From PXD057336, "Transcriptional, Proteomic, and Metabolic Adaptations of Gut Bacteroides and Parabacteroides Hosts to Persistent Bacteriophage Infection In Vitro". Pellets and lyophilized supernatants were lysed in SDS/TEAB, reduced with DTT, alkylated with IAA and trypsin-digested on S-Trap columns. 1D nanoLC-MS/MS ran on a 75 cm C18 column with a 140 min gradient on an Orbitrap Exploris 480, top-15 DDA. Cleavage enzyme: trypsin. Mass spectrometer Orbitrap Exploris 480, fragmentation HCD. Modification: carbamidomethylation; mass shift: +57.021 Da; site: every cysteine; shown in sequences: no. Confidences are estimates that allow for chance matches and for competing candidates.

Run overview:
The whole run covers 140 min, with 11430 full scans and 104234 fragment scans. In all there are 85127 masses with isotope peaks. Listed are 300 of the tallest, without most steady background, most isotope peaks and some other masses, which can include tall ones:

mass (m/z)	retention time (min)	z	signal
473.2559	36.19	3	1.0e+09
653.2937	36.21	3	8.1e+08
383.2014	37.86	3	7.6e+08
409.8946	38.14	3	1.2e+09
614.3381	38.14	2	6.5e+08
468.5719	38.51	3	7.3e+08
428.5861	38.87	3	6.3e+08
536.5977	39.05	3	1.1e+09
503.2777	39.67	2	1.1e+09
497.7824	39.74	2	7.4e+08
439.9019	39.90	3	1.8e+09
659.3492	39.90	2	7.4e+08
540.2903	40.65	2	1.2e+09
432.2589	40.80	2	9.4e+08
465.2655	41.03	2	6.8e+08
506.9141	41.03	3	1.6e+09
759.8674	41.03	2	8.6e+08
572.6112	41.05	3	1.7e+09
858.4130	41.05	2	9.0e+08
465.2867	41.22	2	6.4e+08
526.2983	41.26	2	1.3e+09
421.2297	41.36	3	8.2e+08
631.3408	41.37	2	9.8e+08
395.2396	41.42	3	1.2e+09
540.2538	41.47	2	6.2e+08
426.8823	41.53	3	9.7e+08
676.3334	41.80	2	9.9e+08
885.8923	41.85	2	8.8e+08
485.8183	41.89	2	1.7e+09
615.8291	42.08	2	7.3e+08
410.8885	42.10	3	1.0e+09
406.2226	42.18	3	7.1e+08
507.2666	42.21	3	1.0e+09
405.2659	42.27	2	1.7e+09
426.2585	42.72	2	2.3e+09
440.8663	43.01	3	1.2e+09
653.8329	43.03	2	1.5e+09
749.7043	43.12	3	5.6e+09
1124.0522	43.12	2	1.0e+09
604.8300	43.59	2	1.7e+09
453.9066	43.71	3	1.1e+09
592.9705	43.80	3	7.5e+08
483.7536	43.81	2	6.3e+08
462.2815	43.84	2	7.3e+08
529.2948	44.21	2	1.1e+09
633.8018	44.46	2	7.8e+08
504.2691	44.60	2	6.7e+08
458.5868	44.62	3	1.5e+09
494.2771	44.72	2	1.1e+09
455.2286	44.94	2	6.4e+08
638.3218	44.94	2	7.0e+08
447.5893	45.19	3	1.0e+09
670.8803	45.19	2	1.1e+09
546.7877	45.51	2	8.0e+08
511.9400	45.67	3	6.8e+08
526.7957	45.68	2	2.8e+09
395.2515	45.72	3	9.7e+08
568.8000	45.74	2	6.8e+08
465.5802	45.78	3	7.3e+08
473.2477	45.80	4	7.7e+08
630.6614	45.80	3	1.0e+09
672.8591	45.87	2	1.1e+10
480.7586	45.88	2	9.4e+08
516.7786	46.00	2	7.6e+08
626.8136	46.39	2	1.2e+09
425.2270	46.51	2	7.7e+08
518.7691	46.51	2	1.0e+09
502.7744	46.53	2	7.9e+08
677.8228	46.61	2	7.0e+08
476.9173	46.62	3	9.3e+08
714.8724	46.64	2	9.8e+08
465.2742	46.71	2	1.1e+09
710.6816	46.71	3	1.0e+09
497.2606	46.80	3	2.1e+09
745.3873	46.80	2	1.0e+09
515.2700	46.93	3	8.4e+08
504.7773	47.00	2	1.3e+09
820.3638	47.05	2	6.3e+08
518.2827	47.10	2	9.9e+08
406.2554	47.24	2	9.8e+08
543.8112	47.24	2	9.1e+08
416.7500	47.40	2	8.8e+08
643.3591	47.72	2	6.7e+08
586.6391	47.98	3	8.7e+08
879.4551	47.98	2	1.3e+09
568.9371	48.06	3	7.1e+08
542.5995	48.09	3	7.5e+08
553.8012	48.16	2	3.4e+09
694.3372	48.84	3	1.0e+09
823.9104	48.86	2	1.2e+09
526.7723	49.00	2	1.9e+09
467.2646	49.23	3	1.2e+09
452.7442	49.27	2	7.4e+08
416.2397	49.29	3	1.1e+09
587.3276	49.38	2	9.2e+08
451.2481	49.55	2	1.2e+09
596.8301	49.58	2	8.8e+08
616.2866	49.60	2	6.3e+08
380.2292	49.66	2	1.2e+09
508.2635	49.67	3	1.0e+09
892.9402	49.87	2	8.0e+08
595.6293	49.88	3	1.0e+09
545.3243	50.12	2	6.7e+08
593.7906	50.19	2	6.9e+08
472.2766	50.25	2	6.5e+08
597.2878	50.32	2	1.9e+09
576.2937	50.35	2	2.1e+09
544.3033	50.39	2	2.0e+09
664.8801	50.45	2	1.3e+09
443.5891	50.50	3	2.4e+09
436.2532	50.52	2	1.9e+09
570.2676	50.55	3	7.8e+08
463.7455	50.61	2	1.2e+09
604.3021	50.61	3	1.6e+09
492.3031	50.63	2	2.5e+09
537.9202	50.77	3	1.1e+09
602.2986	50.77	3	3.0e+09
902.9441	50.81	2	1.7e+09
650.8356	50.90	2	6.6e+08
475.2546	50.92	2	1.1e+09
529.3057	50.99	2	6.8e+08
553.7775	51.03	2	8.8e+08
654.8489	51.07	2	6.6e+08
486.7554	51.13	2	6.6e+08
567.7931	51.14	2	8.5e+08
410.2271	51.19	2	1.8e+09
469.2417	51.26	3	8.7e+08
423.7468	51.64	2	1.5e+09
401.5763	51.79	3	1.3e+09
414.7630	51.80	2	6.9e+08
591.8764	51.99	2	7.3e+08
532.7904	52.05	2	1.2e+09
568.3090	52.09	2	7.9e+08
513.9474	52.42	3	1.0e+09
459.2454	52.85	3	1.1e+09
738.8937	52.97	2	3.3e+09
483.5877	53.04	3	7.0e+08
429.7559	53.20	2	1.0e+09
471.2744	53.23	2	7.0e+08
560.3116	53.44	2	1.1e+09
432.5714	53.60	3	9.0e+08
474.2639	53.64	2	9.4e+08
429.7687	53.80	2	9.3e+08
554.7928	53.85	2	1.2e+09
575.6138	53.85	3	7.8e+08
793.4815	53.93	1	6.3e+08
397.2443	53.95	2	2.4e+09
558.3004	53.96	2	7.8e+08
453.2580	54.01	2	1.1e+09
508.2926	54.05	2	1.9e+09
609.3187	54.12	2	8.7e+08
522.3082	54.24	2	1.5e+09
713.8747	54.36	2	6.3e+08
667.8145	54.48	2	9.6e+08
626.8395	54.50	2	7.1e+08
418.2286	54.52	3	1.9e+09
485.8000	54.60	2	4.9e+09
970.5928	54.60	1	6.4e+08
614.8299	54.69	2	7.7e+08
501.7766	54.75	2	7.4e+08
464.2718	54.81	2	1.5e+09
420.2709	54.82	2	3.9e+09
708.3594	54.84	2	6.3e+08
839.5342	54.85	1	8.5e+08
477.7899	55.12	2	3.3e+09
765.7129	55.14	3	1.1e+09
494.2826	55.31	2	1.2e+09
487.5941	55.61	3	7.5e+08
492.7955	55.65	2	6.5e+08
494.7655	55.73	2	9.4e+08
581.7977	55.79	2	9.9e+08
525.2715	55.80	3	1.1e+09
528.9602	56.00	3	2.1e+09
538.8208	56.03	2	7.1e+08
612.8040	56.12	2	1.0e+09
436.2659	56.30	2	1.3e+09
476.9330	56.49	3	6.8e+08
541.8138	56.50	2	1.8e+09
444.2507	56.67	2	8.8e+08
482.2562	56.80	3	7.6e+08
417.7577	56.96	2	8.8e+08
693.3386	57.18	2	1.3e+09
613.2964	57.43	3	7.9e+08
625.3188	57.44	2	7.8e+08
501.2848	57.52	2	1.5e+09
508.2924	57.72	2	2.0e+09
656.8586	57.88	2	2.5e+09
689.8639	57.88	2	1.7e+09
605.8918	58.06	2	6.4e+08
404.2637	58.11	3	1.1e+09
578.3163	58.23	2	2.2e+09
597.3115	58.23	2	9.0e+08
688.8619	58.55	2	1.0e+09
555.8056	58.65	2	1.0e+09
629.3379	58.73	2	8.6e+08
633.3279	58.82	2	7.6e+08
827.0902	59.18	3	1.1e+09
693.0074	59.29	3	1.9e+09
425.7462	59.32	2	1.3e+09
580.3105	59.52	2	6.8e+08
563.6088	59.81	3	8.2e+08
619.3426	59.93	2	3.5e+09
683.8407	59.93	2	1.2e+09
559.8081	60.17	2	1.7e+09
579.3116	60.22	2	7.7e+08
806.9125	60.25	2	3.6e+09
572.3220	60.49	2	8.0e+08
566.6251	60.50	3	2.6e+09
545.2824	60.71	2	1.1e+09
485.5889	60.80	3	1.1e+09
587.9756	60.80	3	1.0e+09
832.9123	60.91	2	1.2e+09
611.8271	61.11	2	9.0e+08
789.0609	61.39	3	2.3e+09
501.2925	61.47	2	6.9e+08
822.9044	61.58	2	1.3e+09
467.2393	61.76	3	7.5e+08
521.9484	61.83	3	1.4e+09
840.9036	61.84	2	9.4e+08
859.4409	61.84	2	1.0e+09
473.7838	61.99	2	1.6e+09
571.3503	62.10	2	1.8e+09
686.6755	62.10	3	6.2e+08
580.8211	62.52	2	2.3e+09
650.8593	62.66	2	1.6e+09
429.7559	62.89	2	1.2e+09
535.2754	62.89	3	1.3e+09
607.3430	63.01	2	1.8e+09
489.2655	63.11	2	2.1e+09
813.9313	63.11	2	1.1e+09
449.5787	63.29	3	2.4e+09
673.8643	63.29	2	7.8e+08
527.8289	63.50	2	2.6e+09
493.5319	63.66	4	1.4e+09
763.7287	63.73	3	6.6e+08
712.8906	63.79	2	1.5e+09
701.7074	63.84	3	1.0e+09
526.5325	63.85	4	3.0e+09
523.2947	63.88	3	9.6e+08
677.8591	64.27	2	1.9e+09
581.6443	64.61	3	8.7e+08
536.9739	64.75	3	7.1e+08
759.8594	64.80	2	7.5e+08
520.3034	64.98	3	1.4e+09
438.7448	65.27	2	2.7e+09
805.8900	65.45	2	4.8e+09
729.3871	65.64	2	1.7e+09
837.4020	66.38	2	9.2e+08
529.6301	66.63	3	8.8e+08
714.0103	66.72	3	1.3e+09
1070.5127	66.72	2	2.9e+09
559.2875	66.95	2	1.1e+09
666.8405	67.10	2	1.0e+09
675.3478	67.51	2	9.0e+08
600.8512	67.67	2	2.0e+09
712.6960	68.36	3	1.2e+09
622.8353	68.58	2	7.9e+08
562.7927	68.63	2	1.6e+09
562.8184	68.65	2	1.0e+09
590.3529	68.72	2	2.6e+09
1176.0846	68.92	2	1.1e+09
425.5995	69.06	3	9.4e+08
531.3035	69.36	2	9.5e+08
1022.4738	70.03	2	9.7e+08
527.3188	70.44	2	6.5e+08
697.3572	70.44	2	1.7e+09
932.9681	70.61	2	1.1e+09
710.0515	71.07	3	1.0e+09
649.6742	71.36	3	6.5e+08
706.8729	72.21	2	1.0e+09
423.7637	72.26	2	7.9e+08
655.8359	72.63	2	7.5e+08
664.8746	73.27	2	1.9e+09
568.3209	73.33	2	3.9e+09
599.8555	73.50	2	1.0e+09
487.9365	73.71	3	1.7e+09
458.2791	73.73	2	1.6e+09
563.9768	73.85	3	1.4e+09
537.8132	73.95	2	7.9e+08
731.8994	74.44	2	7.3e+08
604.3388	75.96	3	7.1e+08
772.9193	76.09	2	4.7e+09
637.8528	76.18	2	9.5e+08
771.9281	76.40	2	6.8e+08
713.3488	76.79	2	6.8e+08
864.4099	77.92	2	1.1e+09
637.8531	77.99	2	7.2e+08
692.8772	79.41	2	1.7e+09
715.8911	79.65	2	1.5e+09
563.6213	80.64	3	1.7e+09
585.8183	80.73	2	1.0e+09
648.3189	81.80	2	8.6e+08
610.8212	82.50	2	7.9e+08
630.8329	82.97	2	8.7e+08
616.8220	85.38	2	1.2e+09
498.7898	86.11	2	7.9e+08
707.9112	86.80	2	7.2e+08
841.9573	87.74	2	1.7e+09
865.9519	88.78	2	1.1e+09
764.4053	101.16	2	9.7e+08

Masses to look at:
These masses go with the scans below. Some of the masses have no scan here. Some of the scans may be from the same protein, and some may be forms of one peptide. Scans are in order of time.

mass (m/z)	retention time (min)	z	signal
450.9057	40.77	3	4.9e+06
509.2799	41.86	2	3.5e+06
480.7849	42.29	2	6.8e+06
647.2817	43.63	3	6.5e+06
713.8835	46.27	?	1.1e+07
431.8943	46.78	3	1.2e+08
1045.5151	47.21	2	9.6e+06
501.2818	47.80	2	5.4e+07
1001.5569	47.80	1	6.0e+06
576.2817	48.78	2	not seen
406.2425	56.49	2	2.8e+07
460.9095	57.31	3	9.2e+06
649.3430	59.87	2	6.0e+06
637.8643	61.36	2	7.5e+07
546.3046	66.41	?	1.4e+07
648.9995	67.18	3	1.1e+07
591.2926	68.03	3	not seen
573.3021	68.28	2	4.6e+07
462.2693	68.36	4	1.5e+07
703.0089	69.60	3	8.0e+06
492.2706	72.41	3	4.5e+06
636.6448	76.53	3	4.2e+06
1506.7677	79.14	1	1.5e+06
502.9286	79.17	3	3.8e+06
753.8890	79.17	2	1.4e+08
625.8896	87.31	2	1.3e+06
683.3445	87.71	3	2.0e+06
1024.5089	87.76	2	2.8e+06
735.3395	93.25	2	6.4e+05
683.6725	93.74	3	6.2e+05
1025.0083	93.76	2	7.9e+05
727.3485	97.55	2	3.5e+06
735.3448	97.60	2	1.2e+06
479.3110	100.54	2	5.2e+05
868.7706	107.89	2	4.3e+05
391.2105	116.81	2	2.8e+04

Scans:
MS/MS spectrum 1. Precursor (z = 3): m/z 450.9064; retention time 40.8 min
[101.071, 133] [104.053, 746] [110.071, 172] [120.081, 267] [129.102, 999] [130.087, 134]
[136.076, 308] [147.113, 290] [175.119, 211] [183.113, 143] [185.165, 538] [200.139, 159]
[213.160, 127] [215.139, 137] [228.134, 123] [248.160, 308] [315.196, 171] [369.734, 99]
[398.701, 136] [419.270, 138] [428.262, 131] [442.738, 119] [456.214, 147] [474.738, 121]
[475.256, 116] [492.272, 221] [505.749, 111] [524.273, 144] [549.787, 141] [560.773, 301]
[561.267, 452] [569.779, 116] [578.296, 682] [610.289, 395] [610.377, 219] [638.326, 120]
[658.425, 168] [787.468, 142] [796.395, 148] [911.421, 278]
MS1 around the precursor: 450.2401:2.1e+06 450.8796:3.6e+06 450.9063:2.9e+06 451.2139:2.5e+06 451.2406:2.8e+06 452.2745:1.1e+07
Proposed sequence: LVQVDGTYDKGR (0.99)
Peak assignments:
y(1)	175.119
y(5)	638.326
y(7)	796.395
y(7)^2	398.701
y(8)	911.421
y(8)^2	456.214
y(9)^2	505.749
y(10)^2	569.779
b(2)	213.160
y(10)-18^2	560.773
y(10)-17^2	561.267
a(2)	185.165
Q immonium	101.071
Y immonium	136.076

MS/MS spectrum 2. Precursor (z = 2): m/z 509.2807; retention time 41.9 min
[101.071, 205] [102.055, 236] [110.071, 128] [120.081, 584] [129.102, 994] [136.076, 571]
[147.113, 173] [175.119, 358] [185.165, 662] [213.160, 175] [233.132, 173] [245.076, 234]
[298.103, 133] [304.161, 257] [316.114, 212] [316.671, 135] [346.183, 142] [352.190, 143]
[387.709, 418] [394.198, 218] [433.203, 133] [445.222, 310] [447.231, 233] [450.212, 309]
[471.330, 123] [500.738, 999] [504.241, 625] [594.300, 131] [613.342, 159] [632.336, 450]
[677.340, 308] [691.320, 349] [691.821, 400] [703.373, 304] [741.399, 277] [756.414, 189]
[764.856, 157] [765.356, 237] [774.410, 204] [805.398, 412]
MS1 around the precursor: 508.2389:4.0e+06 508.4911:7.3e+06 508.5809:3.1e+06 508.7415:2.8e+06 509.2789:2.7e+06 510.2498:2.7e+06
Proposed sequence: VIQNIGM(+15.99)AR (0.90); or VIQNIGMSR (0.10)
Peak assignments, assuming the first:
y(1)	175.119
y(4)	450.212
y(6)	677.340
y(7)	805.398
b(2)	213.160
y(6)-64	613.342
y(7)-64	741.399
a(2)	185.165
Q immonium	101.071

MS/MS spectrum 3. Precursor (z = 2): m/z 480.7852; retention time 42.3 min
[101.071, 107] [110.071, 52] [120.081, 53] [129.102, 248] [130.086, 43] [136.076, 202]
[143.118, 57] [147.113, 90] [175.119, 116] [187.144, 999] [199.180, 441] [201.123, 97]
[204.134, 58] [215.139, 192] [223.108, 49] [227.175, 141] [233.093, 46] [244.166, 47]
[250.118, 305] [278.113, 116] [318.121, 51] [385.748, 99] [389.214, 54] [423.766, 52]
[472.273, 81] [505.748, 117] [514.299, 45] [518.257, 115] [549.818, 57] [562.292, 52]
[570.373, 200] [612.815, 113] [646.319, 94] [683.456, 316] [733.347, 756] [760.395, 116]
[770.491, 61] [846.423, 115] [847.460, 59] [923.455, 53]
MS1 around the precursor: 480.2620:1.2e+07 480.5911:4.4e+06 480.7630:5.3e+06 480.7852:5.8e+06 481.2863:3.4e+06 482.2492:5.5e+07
Proposed sequence: NYIGRLPK (0.99)
Peak assignments:
y(1)	147.113
y(2)	244.166
y(5)	570.373
y(6)	683.456
y(7)^2	423.766
b(2)	278.113
y(1)-18	129.102
y(1)-17	130.086
a(2)	250.118
precursor-17^2	472.273
Y immonium	136.076

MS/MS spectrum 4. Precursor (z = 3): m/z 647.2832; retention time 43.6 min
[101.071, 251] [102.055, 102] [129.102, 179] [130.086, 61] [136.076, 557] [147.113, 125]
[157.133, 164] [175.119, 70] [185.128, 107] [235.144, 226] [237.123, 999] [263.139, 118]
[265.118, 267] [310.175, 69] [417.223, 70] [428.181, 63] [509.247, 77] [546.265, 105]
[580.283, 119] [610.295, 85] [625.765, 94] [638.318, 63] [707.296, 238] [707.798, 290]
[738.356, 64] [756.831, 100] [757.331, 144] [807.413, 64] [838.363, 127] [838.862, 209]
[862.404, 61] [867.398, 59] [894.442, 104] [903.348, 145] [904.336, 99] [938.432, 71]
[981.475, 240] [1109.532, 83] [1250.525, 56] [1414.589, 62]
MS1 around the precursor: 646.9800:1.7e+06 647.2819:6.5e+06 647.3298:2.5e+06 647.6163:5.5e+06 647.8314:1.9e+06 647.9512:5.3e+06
Proposed sequence: TYYVYNNCSHQEAYK (0.99)
Peak assignments:
y(1)	147.113
y(2)	310.175
y(5)	638.318
y(7)	862.404
y(10)	1250.525
y(10)^2	625.765
y(11)^2	707.296
y(12)^2	756.831
y(13)^2	838.363
b(2)	265.118
b(3)	428.181
y(1)-18	129.102
y(1)-17	130.086
a(2)	237.123
internal-YV-28	235.144
internal-YV	263.139
Q immonium	101.071
E immonium	102.055
Y immonium	136.076
y(11)^2 13C	707.798
y(12)^2 13C	757.331
y(13)^2 13C	838.862

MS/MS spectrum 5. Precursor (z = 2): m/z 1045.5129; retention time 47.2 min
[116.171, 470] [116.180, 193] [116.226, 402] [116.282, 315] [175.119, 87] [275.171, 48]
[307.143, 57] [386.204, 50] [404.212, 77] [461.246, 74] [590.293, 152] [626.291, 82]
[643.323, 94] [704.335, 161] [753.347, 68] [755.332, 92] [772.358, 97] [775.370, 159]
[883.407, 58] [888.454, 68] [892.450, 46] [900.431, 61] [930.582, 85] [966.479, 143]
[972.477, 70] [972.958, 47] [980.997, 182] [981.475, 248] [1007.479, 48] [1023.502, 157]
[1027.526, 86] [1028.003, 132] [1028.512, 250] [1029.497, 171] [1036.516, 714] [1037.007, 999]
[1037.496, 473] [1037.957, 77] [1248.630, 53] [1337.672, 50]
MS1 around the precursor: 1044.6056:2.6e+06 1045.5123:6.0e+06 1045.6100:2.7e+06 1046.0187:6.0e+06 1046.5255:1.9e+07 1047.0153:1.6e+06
Proposed sequence: ERGITINTSHVEYETANR (0.75); or something else (0.25)
Peak assignments:
y(1)	175.119
y(4)	461.246
y(5)	590.293
y(6)	753.347
y(8)	981.475
y(17)^2	980.997
b(12)	1337.672
y(17)-17^2	972.477
b(16)-18^2	892.450
precursor-18^2	1036.516
precursor-17^2	1037.007

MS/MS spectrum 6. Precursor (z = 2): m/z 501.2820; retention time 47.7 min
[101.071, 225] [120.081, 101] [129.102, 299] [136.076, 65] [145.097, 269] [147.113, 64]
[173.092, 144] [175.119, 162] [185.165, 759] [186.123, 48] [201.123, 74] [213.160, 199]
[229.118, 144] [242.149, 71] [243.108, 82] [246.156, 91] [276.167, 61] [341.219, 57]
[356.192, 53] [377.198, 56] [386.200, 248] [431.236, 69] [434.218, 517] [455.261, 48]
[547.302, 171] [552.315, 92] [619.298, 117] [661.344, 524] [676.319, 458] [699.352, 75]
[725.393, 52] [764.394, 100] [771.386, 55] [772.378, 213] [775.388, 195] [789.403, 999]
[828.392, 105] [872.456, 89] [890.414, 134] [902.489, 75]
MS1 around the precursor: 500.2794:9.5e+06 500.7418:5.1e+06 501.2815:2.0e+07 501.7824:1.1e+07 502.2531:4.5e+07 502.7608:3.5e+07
Against scan 2, the neutral mass is about 16.00 Da lighter. Recurring here: scan 2's b(2) and y(1). Shifted by that mass: that scan's y(4) to 434.218, y(6) to 661.344, y(7) to 789.403.
Proposed sequence: VIQNIGMAR (0.99)
Peak assignments:
y(1)	175.119
y(2)	246.156
y(3)	377.198
y(4)	434.218
y(5)	547.302
y(6)	661.344
y(7)	789.403
y(8)	902.489
b(2)	213.160
b(3)	341.219
b(4)	455.261
y(7)-17	772.378
a(2)	185.165
internal-IQ	242.149
internal-QN	243.108
internal-IQN	356.192
Q immonium	101.071
Apparently also in the isolation window: LDVGGMGQAR [z=2] - b(2) 229.118, y(4) 431.236, y(6) 619.298, y(7) 676.319, y(8) 775.388, y(9) 890.414

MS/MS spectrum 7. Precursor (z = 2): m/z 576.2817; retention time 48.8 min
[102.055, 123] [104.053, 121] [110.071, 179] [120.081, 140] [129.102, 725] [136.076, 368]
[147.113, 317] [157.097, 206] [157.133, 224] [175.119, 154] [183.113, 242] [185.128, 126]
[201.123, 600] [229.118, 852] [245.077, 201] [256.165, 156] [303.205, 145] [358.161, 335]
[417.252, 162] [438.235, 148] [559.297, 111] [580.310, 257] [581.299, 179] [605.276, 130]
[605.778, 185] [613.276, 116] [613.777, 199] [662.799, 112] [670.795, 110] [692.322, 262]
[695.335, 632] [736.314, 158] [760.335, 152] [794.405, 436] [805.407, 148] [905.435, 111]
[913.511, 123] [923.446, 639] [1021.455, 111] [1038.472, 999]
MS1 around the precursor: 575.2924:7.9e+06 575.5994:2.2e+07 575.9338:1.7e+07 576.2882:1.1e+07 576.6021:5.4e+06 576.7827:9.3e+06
Proposed sequence: IDEVDYNGVK (0.99)
Peak assignments:
y(1)	147.113
y(3)	303.205
y(5)	580.310
y(6)	695.335
y(7)	794.405
y(8)	923.446
y(9)	1038.472
b(2)	229.118
b(3)	358.161
y(1)-18	129.102
y(8)-18	905.435
y(9)-17	1021.455
a(2)	201.123
internal-GV	157.097
internal-DE	245.077
E immonium	102.055
Y immonium	136.076

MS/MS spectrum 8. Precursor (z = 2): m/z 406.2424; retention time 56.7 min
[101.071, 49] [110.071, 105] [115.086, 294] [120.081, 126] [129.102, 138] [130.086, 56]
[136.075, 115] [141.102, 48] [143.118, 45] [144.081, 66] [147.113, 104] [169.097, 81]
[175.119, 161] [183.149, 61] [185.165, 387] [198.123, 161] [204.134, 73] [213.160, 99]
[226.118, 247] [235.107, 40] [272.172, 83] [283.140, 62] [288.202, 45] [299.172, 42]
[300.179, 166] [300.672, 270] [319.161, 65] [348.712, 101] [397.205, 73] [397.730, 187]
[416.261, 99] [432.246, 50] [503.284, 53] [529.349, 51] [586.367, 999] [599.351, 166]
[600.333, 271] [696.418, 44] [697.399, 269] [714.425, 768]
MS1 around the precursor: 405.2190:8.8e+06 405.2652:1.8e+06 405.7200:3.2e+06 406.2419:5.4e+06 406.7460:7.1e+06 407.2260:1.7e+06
Proposed sequence: NAPIQIR (0.80); or something else (0.20)
Peak assignments:
y(1)	175.119
y(2)	288.202
y(3)	416.261
y(4)	529.349
b(3)	283.140
precursor-17^2	397.730
Q immonium	101.071

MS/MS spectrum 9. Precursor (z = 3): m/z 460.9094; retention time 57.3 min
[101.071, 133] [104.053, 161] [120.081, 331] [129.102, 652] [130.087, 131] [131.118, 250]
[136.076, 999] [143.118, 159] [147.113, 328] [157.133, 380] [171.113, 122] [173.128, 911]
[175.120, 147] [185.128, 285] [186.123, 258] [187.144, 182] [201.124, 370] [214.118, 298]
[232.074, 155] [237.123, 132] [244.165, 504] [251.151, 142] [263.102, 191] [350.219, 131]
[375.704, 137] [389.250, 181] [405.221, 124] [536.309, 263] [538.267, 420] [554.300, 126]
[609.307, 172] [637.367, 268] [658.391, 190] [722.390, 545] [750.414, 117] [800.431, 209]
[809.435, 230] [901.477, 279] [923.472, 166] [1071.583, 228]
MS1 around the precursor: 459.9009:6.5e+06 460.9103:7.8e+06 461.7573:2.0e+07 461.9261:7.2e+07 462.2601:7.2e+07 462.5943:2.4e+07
Proposed sequence: LCAINPHMSLPK (0.90)
Peak assignments:
y(1)	147.113
y(2)	244.165
y(7)	809.435
y(7)^2	405.221
y(8)	923.472
y(10)^2	554.300
y(1)-18	129.102
y(1)-17	130.087
M immonium	104.053

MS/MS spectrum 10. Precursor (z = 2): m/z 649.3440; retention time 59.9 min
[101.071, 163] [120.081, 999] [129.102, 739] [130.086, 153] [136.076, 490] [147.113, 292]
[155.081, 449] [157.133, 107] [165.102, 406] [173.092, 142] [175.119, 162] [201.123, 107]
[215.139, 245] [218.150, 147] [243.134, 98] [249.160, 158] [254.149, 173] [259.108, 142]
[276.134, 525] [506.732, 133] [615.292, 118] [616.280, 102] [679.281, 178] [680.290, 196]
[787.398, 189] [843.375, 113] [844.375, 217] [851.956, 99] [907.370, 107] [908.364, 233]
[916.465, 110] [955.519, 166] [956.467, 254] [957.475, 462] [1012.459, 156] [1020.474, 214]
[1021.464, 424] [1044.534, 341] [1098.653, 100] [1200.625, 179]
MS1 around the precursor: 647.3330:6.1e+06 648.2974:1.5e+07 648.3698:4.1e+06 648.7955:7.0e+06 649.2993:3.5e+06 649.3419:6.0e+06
Proposed sequence: PGVSGIYTAYAAK (0.99)
Peak assignments:
y(1)	147.113
y(2)	218.150
y(7)	787.398
y(10)	1044.534
y(12)	1200.625
b(2)	155.081
b(3)	254.149
y(1)-18	129.102
y(1)-17	130.086
y(2)-17	201.123
Y immonium	136.076

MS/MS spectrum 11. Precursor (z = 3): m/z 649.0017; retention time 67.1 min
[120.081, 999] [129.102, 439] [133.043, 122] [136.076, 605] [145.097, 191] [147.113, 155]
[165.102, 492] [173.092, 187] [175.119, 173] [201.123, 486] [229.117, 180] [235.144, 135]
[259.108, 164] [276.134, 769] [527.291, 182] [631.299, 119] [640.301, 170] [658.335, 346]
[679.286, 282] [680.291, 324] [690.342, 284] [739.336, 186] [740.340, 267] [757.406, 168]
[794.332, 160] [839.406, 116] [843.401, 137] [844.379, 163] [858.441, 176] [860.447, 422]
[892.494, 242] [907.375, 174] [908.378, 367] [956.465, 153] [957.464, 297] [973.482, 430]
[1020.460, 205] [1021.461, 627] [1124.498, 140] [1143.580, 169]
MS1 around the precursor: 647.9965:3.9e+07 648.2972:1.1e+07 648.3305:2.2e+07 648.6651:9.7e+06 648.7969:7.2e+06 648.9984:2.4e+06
Proposed sequence: unknown

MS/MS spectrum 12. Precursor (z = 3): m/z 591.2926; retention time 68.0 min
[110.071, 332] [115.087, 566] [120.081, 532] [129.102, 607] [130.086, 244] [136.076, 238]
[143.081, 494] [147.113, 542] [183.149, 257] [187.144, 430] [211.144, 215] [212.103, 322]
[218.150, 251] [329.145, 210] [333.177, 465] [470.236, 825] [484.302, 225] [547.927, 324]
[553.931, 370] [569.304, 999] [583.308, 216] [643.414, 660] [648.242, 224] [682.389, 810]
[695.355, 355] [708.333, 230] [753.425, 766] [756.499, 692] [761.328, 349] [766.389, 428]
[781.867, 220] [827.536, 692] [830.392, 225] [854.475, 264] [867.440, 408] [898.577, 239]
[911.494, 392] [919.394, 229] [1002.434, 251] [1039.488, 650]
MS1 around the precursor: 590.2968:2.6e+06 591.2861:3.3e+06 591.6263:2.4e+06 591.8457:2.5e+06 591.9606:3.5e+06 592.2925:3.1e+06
Proposed sequence: not identified

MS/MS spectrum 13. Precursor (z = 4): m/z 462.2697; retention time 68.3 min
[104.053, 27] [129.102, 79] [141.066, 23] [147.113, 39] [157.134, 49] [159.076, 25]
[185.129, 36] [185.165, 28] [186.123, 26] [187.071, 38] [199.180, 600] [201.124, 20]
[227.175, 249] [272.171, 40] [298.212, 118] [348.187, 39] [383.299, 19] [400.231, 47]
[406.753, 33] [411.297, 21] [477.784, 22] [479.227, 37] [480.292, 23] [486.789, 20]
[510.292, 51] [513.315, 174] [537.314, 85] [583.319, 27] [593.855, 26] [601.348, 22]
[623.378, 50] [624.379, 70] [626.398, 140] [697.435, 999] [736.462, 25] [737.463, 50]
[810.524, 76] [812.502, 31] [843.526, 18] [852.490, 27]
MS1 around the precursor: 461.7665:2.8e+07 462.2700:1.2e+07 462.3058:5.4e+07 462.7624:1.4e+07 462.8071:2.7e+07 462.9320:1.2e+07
Proposed sequence: unknown
Some peaks fit a peptide that may have been co-isolated: IIAILQPR [z=2] - b(2) 227.175, y(2) 272.171, b(3) 298.212, y(3) 400.231, b(4) 411.297, y(4) 513.315, y(5) 626.398, y(6) 697.435, y(7) 810.524

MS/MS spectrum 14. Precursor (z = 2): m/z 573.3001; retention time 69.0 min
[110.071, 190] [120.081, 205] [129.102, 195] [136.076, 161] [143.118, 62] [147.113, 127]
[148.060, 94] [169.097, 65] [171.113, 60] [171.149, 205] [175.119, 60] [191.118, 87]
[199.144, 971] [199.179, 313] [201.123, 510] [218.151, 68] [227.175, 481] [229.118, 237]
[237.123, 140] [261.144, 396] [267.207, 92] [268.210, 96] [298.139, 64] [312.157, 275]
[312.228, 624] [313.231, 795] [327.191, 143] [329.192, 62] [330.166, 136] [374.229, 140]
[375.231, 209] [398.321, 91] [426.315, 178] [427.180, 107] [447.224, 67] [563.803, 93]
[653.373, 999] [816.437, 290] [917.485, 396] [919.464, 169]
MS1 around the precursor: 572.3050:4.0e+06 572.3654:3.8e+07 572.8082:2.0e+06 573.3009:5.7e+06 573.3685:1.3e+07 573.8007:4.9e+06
Proposed sequence: DLTYPNIGPR (0.99)
Peak assignments:
y(1)	175.119
y(3)	329.192
y(6)	653.373
y(6)^2	327.191
y(7)	816.437
y(8)	917.485
b(2)	229.118
b(3)	330.166
b(3)-18	312.157
a(2)	201.123
Y immonium	136.076

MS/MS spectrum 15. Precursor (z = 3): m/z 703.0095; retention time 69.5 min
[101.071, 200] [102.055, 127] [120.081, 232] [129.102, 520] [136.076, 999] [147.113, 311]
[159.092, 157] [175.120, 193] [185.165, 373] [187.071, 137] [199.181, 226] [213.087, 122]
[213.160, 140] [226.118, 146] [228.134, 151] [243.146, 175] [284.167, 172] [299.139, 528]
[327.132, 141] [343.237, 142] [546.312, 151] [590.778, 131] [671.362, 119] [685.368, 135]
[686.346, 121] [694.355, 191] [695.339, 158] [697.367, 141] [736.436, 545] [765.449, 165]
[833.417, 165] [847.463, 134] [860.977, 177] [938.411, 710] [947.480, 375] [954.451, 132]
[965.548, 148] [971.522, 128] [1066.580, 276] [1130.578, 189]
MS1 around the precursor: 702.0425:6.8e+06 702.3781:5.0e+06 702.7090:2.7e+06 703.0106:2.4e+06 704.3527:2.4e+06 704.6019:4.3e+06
Proposed sequence: YYENGEWVTTQPLEIHK (0.90)
Peak assignments:
y(1)	147.113
y(2)	284.167
y(6)	736.436
y(8)	965.548
y(9)	1066.580
b(2)	327.132
y(1)-18	129.102
y(7)-17	847.463
a(2)	299.139
Q immonium	101.071
E immonium	102.055
Y immonium	136.076
W immonium	159.092

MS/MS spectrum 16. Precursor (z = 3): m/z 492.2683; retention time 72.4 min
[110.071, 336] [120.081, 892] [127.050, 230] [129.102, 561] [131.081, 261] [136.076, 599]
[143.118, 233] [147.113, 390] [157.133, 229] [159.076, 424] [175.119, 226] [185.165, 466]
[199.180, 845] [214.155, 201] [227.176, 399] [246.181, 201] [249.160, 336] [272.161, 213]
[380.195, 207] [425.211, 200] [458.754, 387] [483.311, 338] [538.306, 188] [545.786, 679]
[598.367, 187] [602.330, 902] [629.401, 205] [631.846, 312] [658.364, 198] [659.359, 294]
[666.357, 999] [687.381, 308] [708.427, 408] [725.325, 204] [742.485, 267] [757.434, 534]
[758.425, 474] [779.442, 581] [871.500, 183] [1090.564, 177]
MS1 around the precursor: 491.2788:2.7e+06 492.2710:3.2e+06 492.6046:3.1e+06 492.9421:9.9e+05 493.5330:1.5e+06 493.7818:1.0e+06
Proposed sequence: TGIISSHLGSFLSR (0.90)
Peak assignments:
y(1)	175.119
y(6)	666.357
y(7)	779.442
y(8)^2	458.754
y(10)	1090.564
y(10)^2	545.786
y(11)^2	602.330
y(13)^2	687.381
b(2)	159.076
b(3)	272.161
a(2)	131.081
internal-II-28	199.180
internal-II	227.176
internal-ISSH	425.211
H immonium	110.071
F immonium	120.081

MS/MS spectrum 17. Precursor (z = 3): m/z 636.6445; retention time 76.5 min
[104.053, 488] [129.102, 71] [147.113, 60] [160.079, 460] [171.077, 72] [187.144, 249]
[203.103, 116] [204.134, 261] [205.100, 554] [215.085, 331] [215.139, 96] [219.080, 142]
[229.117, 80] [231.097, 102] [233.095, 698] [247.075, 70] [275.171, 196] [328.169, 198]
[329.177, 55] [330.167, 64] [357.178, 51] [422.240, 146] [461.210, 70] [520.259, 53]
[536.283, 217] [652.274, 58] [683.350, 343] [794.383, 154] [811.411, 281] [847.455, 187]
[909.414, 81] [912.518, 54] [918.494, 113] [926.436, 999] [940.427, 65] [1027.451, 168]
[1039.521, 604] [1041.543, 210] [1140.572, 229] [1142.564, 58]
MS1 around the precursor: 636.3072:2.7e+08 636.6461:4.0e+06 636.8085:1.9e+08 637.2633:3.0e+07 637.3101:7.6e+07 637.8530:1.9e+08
Proposed sequence: no confident match
Some peaks fit a peptide that may have been co-isolated: MTIDQFNFAGK [z=2] - y(1) 147.113, y(2) 204.134, b(2) 233.095, y(3) 275.171, y(4) 422.240, b(4) 461.210, y(5) 536.283, y(6) 683.350, y(7) 811.411, y(8) 926.436, y(9) 1039.521, y(10) 1140.572

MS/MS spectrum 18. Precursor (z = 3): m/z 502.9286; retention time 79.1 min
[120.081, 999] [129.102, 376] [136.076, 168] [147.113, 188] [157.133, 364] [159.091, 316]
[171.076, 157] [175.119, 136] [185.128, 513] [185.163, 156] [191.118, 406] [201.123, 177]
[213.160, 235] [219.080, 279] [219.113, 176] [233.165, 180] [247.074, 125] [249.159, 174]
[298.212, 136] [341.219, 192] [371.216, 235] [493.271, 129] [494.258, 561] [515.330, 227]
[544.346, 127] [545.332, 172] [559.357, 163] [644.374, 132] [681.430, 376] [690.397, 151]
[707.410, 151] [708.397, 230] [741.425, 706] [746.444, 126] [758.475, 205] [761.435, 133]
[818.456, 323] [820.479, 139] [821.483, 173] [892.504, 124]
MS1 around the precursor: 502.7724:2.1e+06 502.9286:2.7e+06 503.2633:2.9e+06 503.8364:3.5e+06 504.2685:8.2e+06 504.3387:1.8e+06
Proposed sequence: AFATNFNPEINIR (0.90)
Peak assignments:
y(1)	175.119
y(4)	515.330
y(5)	644.374
y(6)	741.425
y(6)^2	371.216
b(2)	219.113
a(2)	191.118
internal-INI	341.219
F immonium	120.081
Apparently also in the isolation window: WGAMALLSR [z=2] - y(5) 559.357, y(6) 690.397, y(7) 761.435, y(8) 818.456

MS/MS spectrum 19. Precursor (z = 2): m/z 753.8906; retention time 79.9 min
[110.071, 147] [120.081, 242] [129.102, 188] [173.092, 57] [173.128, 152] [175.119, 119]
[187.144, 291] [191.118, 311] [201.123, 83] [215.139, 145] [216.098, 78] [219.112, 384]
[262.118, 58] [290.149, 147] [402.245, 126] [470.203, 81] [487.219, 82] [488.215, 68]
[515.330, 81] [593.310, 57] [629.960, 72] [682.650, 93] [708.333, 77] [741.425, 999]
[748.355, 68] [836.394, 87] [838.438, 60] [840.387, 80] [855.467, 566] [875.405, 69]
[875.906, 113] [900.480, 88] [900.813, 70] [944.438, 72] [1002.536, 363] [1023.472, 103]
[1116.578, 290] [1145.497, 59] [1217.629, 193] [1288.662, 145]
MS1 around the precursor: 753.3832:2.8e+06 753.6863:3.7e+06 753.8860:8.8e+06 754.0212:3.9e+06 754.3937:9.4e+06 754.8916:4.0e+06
The same neutral mass as scan 18, in a different charge state. Shared peaks include scan 18's b(2), y(1), y(4) and y(6).
Proposed sequence: AFATNFNPEINIR (0.99)
Peak assignments:
y(1)	175.119
y(3)	402.245
y(4)	515.330
y(6)	741.425
y(7)	855.467
y(8)	1002.536
y(9)	1116.578
y(10)	1217.629
y(11)	1288.662
b(2)	219.112
b(3)	290.149
y(7)-17	838.438
b(5)-17	488.215
a(2)	191.118
internal-AT	173.092
internal-TN	216.098
internal-NF	262.118
F immonium	120.081
Apparently also in the isolation window: TLASHALCIFGDHQDVMSTR [z=3] - b(2) 215.139, y(5) 593.310, y(6) 708.333, y(7) 836.394, y(10) 1145.497

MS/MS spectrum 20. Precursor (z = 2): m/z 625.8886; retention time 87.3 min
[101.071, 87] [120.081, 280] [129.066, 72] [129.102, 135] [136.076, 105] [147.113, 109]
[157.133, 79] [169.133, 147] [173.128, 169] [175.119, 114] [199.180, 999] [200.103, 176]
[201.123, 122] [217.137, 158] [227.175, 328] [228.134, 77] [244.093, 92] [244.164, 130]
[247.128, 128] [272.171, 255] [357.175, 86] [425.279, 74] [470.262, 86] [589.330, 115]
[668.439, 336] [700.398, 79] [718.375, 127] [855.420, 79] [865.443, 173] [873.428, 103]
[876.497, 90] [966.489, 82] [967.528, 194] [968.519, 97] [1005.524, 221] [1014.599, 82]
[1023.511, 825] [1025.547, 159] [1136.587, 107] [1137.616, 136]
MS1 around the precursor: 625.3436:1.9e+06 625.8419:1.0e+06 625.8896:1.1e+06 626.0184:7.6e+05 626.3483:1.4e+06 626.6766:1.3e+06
Proposed sequence: IIDQIPTLLPK (0.99)
Peak assignments:
y(1)	147.113
y(2)	244.164
y(6)	668.439
b(2)	227.175
b(4)	470.262
y(1)-18	129.102
a(2)	199.180
internal-IDQ	357.175
internal-IPTL	425.279
Q immonium	101.071
Apparently also in the isolation window: IIGTFEEITAR [z=2] - y(1) 175.119, y(5) 589.330, y(6) 718.375, y(7) 865.443, y(8) 966.489, y(9) 1023.511, y(10) 1136.587

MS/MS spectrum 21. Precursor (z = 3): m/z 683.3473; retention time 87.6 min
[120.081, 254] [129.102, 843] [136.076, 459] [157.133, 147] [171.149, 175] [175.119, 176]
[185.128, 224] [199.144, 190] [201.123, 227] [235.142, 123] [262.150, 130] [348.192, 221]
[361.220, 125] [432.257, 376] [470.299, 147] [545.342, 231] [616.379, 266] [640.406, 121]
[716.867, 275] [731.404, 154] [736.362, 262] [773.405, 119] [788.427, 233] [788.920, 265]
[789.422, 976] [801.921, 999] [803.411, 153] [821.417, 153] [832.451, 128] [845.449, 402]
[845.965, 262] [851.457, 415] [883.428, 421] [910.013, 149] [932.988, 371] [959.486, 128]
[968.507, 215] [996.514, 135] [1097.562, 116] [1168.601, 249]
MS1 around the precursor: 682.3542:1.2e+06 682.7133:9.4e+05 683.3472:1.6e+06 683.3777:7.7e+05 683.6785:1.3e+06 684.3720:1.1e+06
Proposed sequence: TPFTVFAGPGNNGGDALAVSR (0.99)
Peak assignments:
y(1)	175.119
y(2)	262.150
y(3)	361.220
y(4)	432.257
y(5)	545.342
y(6)	616.379
y(7)	731.404
y(8)	788.427
y(9)	845.449
y(10)	959.486
b(8)	821.417
b(8)-18	803.411
internal-FTV	348.192
F immonium	120.081
Apparently also in the isolation window: VVATLFFEPSTR [z=2] - b(2) 199.144, y(6) 736.362, y(7) 883.428, y(8) 996.514, y(9) 1097.562, y(10) 1168.601

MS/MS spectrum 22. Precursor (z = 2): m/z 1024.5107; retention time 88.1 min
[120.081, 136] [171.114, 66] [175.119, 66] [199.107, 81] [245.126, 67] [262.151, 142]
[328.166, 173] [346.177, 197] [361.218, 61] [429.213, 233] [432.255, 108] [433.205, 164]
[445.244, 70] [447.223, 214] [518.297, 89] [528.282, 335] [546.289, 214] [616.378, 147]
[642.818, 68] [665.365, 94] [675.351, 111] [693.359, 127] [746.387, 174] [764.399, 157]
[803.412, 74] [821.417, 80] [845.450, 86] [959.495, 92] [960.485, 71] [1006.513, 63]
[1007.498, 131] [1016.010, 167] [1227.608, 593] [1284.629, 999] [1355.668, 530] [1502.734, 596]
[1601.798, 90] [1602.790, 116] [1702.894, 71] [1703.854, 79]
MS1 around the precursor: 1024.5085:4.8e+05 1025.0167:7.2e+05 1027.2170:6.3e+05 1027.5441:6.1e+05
Same neutral mass as scan 21, at another charge and at about the same time. Recurring here: that scan's b(8), y(1), y(2), y(3), y(4), y(6), y(9) and y(10).
Proposed sequence: TPFTVFAGPGNNGGDALAVSR (0.99)
Peak assignments:
y(1)	175.119
y(2)	262.151
y(3)	361.218
y(4)	432.255
y(6)	616.378
y(9)	845.450
y(10)	959.495
y(13)	1227.608
y(14)	1284.629
y(14)^2	642.818
y(15)	1355.668
y(16)	1502.734
y(17)	1601.798
b(2)	199.107
b(3)	346.177
b(4)	447.223
b(5)	546.289
b(6)	693.359
b(7)	764.399
b(8)	821.417
y(2)-17	245.126
b(3)-18	328.166
b(4)-18	429.213
b(5)-18	528.282
b(6)-18	675.351
b(7)-18	746.387
b(8)-18	803.412
a(2)	171.114
a(5)	518.297
a(6)	665.365
precursor-17^2	1016.010
internal-PFTV	445.244
F immonium	120.081
y(17) 13C	1602.790

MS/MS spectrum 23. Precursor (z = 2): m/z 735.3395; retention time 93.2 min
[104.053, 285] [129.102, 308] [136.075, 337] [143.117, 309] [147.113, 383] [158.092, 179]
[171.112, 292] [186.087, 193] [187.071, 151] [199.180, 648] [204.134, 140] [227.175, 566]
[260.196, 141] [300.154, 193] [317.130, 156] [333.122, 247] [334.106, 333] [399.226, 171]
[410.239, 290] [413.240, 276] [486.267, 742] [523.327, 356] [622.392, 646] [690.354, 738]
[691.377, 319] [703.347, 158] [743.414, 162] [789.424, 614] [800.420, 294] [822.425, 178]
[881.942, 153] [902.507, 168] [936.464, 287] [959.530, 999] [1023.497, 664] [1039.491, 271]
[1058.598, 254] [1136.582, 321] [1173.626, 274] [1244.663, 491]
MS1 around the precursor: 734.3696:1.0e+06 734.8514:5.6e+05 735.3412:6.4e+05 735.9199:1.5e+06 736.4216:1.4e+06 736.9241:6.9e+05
Proposed sequence: DAM(+15.99)LSNMACSLIK (0.90)
Peak assignments:
y(1)	147.113
y(2)	260.196
y(6)	691.377
y(7)	822.425
y(8)	936.464
y(9)	1023.497
y(10)	1136.582
b(2)	187.071
b(3)	334.106
y(1)-18	129.102
precursor-64^2	703.347
internal-NMA	317.130
internal-SNM	333.122
M immonium	104.053
Apparently also in the isolation window: LLADVGLVGFPNAGK [z=2] - y(2) 204.134, b(2) 227.175, b(4) 413.240, y(5) 486.267, y(7) 690.354, y(8) 789.424, y(9) 902.507, y(10) 959.530, y(11) 1058.598, y(12) 1173.626, y(13) 1244.663

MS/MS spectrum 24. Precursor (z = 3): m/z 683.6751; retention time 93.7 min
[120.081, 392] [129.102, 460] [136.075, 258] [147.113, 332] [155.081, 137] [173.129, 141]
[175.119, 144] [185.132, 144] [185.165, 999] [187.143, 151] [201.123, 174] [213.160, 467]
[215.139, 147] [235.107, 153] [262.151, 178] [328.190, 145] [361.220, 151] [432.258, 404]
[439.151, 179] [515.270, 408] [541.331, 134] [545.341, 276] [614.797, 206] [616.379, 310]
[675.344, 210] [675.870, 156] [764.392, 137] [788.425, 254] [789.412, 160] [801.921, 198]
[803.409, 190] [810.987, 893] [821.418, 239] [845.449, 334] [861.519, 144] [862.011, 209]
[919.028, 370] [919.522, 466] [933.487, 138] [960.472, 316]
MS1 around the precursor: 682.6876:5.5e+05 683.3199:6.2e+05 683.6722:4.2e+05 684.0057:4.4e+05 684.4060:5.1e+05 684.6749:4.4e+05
Against scan 21, this peptide measures about 0.98 Da heavier. Recurring here: that scan's y(1), y(2), y(3), y(4), y(5), y(6), y(8) and y(9). Shifted by that mass: scan 21's y(10) to 960.472.
Proposed sequence: TPFTVFAGPGNN(+0.98)GGDALAVSR (0.95)
Peak assignments:
y(1)	175.119
y(2)	262.151
y(3)	361.220
y(4)	432.258
y(5)	545.341
y(6)	616.379
y(8)	788.425
y(9)	845.449
y(10)	960.472
y(13)^2	614.797
b(7)	764.392
b(8)	821.418
b(6)-18	675.344
b(8)-18	803.409
F immonium	120.081

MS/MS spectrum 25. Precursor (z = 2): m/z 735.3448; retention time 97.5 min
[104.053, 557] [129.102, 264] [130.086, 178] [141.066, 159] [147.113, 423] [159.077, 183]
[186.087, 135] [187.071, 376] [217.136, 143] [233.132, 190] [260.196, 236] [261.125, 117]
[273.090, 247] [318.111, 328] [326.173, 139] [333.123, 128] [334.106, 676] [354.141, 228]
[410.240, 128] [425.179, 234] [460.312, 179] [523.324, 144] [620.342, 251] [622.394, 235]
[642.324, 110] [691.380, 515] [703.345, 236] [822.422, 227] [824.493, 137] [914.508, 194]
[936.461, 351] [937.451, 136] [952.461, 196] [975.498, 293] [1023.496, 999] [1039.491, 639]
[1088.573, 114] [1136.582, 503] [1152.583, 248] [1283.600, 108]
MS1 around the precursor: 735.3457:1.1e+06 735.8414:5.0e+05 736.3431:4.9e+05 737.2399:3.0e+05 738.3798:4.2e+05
Same precursor as scan 23, but 4 min later. The peaks in common include that scan's b(3), y(1), y(2), y(6), y(7), y(8), y(9) and y(10).
Proposed sequence: DAM(+15.99)LSNMACSLIK (0.98)
Peak assignments:
y(1)	147.113
y(2)	260.196
y(4)	460.312
y(5)	620.342
y(6)	691.380
y(7)	822.422
y(8)	936.461
y(9)	1023.496
y(10)	1136.582
b(2)	187.071
b(3)	334.106
y(1)-18	129.102
y(1)-17	130.086
a(2)	159.077
precursor-64^2	703.345
internal-M(+15.99)L-28	233.132
internal-M(+15.99)L	261.125
internal-SNM	333.123
M immonium	104.053

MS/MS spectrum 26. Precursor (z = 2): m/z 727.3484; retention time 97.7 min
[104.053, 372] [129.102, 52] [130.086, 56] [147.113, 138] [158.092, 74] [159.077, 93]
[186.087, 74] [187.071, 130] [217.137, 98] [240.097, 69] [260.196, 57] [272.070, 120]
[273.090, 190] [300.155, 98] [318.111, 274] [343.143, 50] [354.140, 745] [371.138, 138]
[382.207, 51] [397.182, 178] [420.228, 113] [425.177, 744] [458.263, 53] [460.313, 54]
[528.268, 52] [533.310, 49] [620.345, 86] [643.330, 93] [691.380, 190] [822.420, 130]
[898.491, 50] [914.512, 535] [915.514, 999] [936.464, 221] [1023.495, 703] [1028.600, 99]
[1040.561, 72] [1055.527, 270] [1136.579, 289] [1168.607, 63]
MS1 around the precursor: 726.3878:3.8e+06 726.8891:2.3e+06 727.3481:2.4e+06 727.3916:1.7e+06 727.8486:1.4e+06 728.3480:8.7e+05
Against scan 23, the neutral mass is about 15.98 Da lighter. The peaks in common include scan 23's b(2), y(1), y(2), y(6), y(7), y(8), y(9) and y(10).
Proposed sequence: DAMLSNMACSLIK (0.99)
Peak assignments:
y(1)	147.113
y(2)	260.196
y(4)	460.313
y(5)	620.345
y(6)	691.380
y(7)	822.420
y(8)	936.464
y(9)	1023.495
y(10)	1136.579
b(2)	187.071
b(3)	318.111
y(1)-18	129.102
y(1)-17	130.086
a(2)	159.077
M immonium	104.053

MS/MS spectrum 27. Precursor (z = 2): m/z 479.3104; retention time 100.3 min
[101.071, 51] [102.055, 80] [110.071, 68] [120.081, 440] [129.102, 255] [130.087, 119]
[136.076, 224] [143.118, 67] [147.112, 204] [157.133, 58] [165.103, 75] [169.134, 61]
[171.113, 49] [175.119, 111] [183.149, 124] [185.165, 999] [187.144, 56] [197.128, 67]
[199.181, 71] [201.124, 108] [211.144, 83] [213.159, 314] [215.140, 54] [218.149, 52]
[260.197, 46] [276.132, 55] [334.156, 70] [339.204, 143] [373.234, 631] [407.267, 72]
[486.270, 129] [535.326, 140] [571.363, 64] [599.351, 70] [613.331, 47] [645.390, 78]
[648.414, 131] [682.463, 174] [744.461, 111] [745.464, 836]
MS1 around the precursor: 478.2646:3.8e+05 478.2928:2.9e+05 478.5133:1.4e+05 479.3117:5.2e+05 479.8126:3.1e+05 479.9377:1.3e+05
Proposed sequence: IVPLQFLK (0.90); or IVPIQFLK (0.10)
Peak assignments, assuming the first:
y(1)	147.112
y(2)	260.197
y(3)	407.267
y(4)	535.326
y(5)	648.414
y(6)	745.464
y(6)^2	373.234
b(2)	213.159
y(1)-18	129.102
y(1)-17	130.087
a(2)	185.165
internal-VP-28	169.134
internal-PL-28	183.149
internal-VP	197.128
internal-PL	211.144
internal-QF	276.132
internal-PLQ	339.204
internal-PLQF	486.270
Q immonium	101.071
F immonium	120.081

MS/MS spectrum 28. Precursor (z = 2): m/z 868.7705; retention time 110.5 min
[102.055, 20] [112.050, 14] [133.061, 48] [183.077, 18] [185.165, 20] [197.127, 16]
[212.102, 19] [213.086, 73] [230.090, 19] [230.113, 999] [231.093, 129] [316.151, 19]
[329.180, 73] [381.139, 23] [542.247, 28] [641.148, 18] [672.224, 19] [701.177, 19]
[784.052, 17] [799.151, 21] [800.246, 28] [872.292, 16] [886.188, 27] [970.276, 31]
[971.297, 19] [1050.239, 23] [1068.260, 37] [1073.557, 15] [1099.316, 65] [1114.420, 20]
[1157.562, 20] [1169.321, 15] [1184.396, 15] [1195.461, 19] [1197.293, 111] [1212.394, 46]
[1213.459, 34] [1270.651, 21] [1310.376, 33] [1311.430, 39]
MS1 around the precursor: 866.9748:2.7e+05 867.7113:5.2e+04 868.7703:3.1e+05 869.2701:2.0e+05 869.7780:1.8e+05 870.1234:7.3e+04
Proposed sequence: none found

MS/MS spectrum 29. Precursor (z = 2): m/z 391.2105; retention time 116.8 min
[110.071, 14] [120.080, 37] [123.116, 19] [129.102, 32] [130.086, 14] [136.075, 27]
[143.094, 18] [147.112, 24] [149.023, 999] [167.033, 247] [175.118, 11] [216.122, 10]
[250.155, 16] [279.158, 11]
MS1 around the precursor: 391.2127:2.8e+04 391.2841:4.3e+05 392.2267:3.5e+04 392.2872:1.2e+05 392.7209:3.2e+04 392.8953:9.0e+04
Proposed sequence: no peptide assigned

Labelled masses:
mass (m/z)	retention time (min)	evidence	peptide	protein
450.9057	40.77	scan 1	LVQVDGTYDKGR	ATP-dependent RecD-like DNA helicase (A0A6N2XHS8)
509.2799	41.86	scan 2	VIQNIGM(+15.99)AR	Saccharopine dehydrogenase family protein (A0A414LIG6)
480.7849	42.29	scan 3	NYIGRLPK	nnr
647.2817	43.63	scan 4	TYYVYNNCSHQEAYK	Saccharopine dehydrogenase family protein (A0A414LIG6)
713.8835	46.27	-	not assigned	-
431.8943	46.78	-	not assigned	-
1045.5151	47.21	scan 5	ERGITINTSHVEYETANR (uncertain)	-
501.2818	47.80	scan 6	VIQNIGMAR	Saccharopine dehydrogenase family protein (A0A414LIG6)
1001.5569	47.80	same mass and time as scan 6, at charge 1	VIQNIGMAR	Saccharopine dehydrogenase family protein (A0A414LIG6)
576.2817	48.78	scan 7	IDEVDYNGVK	Saccharopine dehydrogenase family protein (A0A414LIG6)
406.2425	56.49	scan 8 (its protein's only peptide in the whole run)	NAPIQIR (uncertain)	Glycoside hydrolase family 127 protein (A0A6A2RT23), if the peptide is right (rests on one peptide)
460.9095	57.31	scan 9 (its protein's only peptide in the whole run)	LCAINPHMSLPK	Arabinose operon regulatory protein (A0A6N2TK01) (rests on one peptide)
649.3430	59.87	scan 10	PGVSGIYTAYAAK	Saccharopine dehydrogenase family protein (A0A414LIG6)
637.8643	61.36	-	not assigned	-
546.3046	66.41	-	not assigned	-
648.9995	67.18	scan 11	not assigned	-
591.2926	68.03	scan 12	not assigned	-
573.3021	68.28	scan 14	DLTYPNIGPR	Saccharopine dehydrogenase family protein (A0A414LIG6)
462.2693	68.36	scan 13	not assigned	-
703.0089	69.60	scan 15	YYENGEWVTTQPLEIHK	Saccharopine dehydrogenase family protein (A0A414LIG6)
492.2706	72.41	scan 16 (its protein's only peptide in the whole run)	TGIISSHLGSFLSR	HEPN domain-containing protein (A0A415N7E5) (rests on one peptide)
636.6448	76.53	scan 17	not assigned	-
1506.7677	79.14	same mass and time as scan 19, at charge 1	AFATNFNPEINIR	Saccharopine dehydrogenase family protein (A0A414LIG6)
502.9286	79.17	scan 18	AFATNFNPEINIR	Saccharopine dehydrogenase family protein (A0A414LIG6)
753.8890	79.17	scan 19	AFATNFNPEINIR	Saccharopine dehydrogenase family protein (A0A414LIG6)
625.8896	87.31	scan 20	IIDQIPTLLPK	ATP-dependent RecD-like DNA helicase (A0A6N2XHS8)
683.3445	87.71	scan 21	TPFTVFAGPGNNGGDALAVSR	nnr
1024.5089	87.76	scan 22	TPFTVFAGPGNNGGDALAVSR	nnr
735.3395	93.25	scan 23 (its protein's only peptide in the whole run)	DAM(+15.99)LSNMACSLIK	rplQ (rests on one peptide)
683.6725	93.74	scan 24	TPFTVFAGPGNN(+0.98)GGDALAVSR	nnr
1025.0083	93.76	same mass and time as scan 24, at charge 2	TPFTVFAGPGNN(+0.98)GGDALAVSR	nnr
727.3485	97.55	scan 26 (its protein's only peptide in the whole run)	DAMLSNMACSLIK	rplQ (rests on one peptide)
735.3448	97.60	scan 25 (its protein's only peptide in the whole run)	DAM(+15.99)LSNMACSLIK	rplQ (rests on one peptide)
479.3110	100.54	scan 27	IVPLQFLK	Saccharopine dehydrogenase family protein (A0A414LIG6)
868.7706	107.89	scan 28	not assigned	-
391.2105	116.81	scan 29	not assigned	-

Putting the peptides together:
- Scans 1 and 20: 2 peptides of ATP-dependent RecD-like DNA helicase (recD2_5, A0A6N2XHS8, Bacteroides intestinalis). These scans cover residues 1300-1310 and 1445-1456 of its 1946 residues.
- Scans 2, 4, 6, 7, 10, 14, 15, 18, 19 and 27: 8 peptides of Saccharopine dehydrogenase family protein (DW712_03710, A0A414LIG6, Bacteroides intestinalis). These scans cover residues 141-153, 175-187, 195-221, 260-286 and 319-333 of its 397 residues.
- Scans 3, 21, 22 and 24: 2 peptides of Bifunctional NAD(P)H-hydrate repair enzyme (nnr, A0A6N2WNL4, Bacteroides intestinalis). These scans cover residues 47-67 and 363-370 of its 503 residues.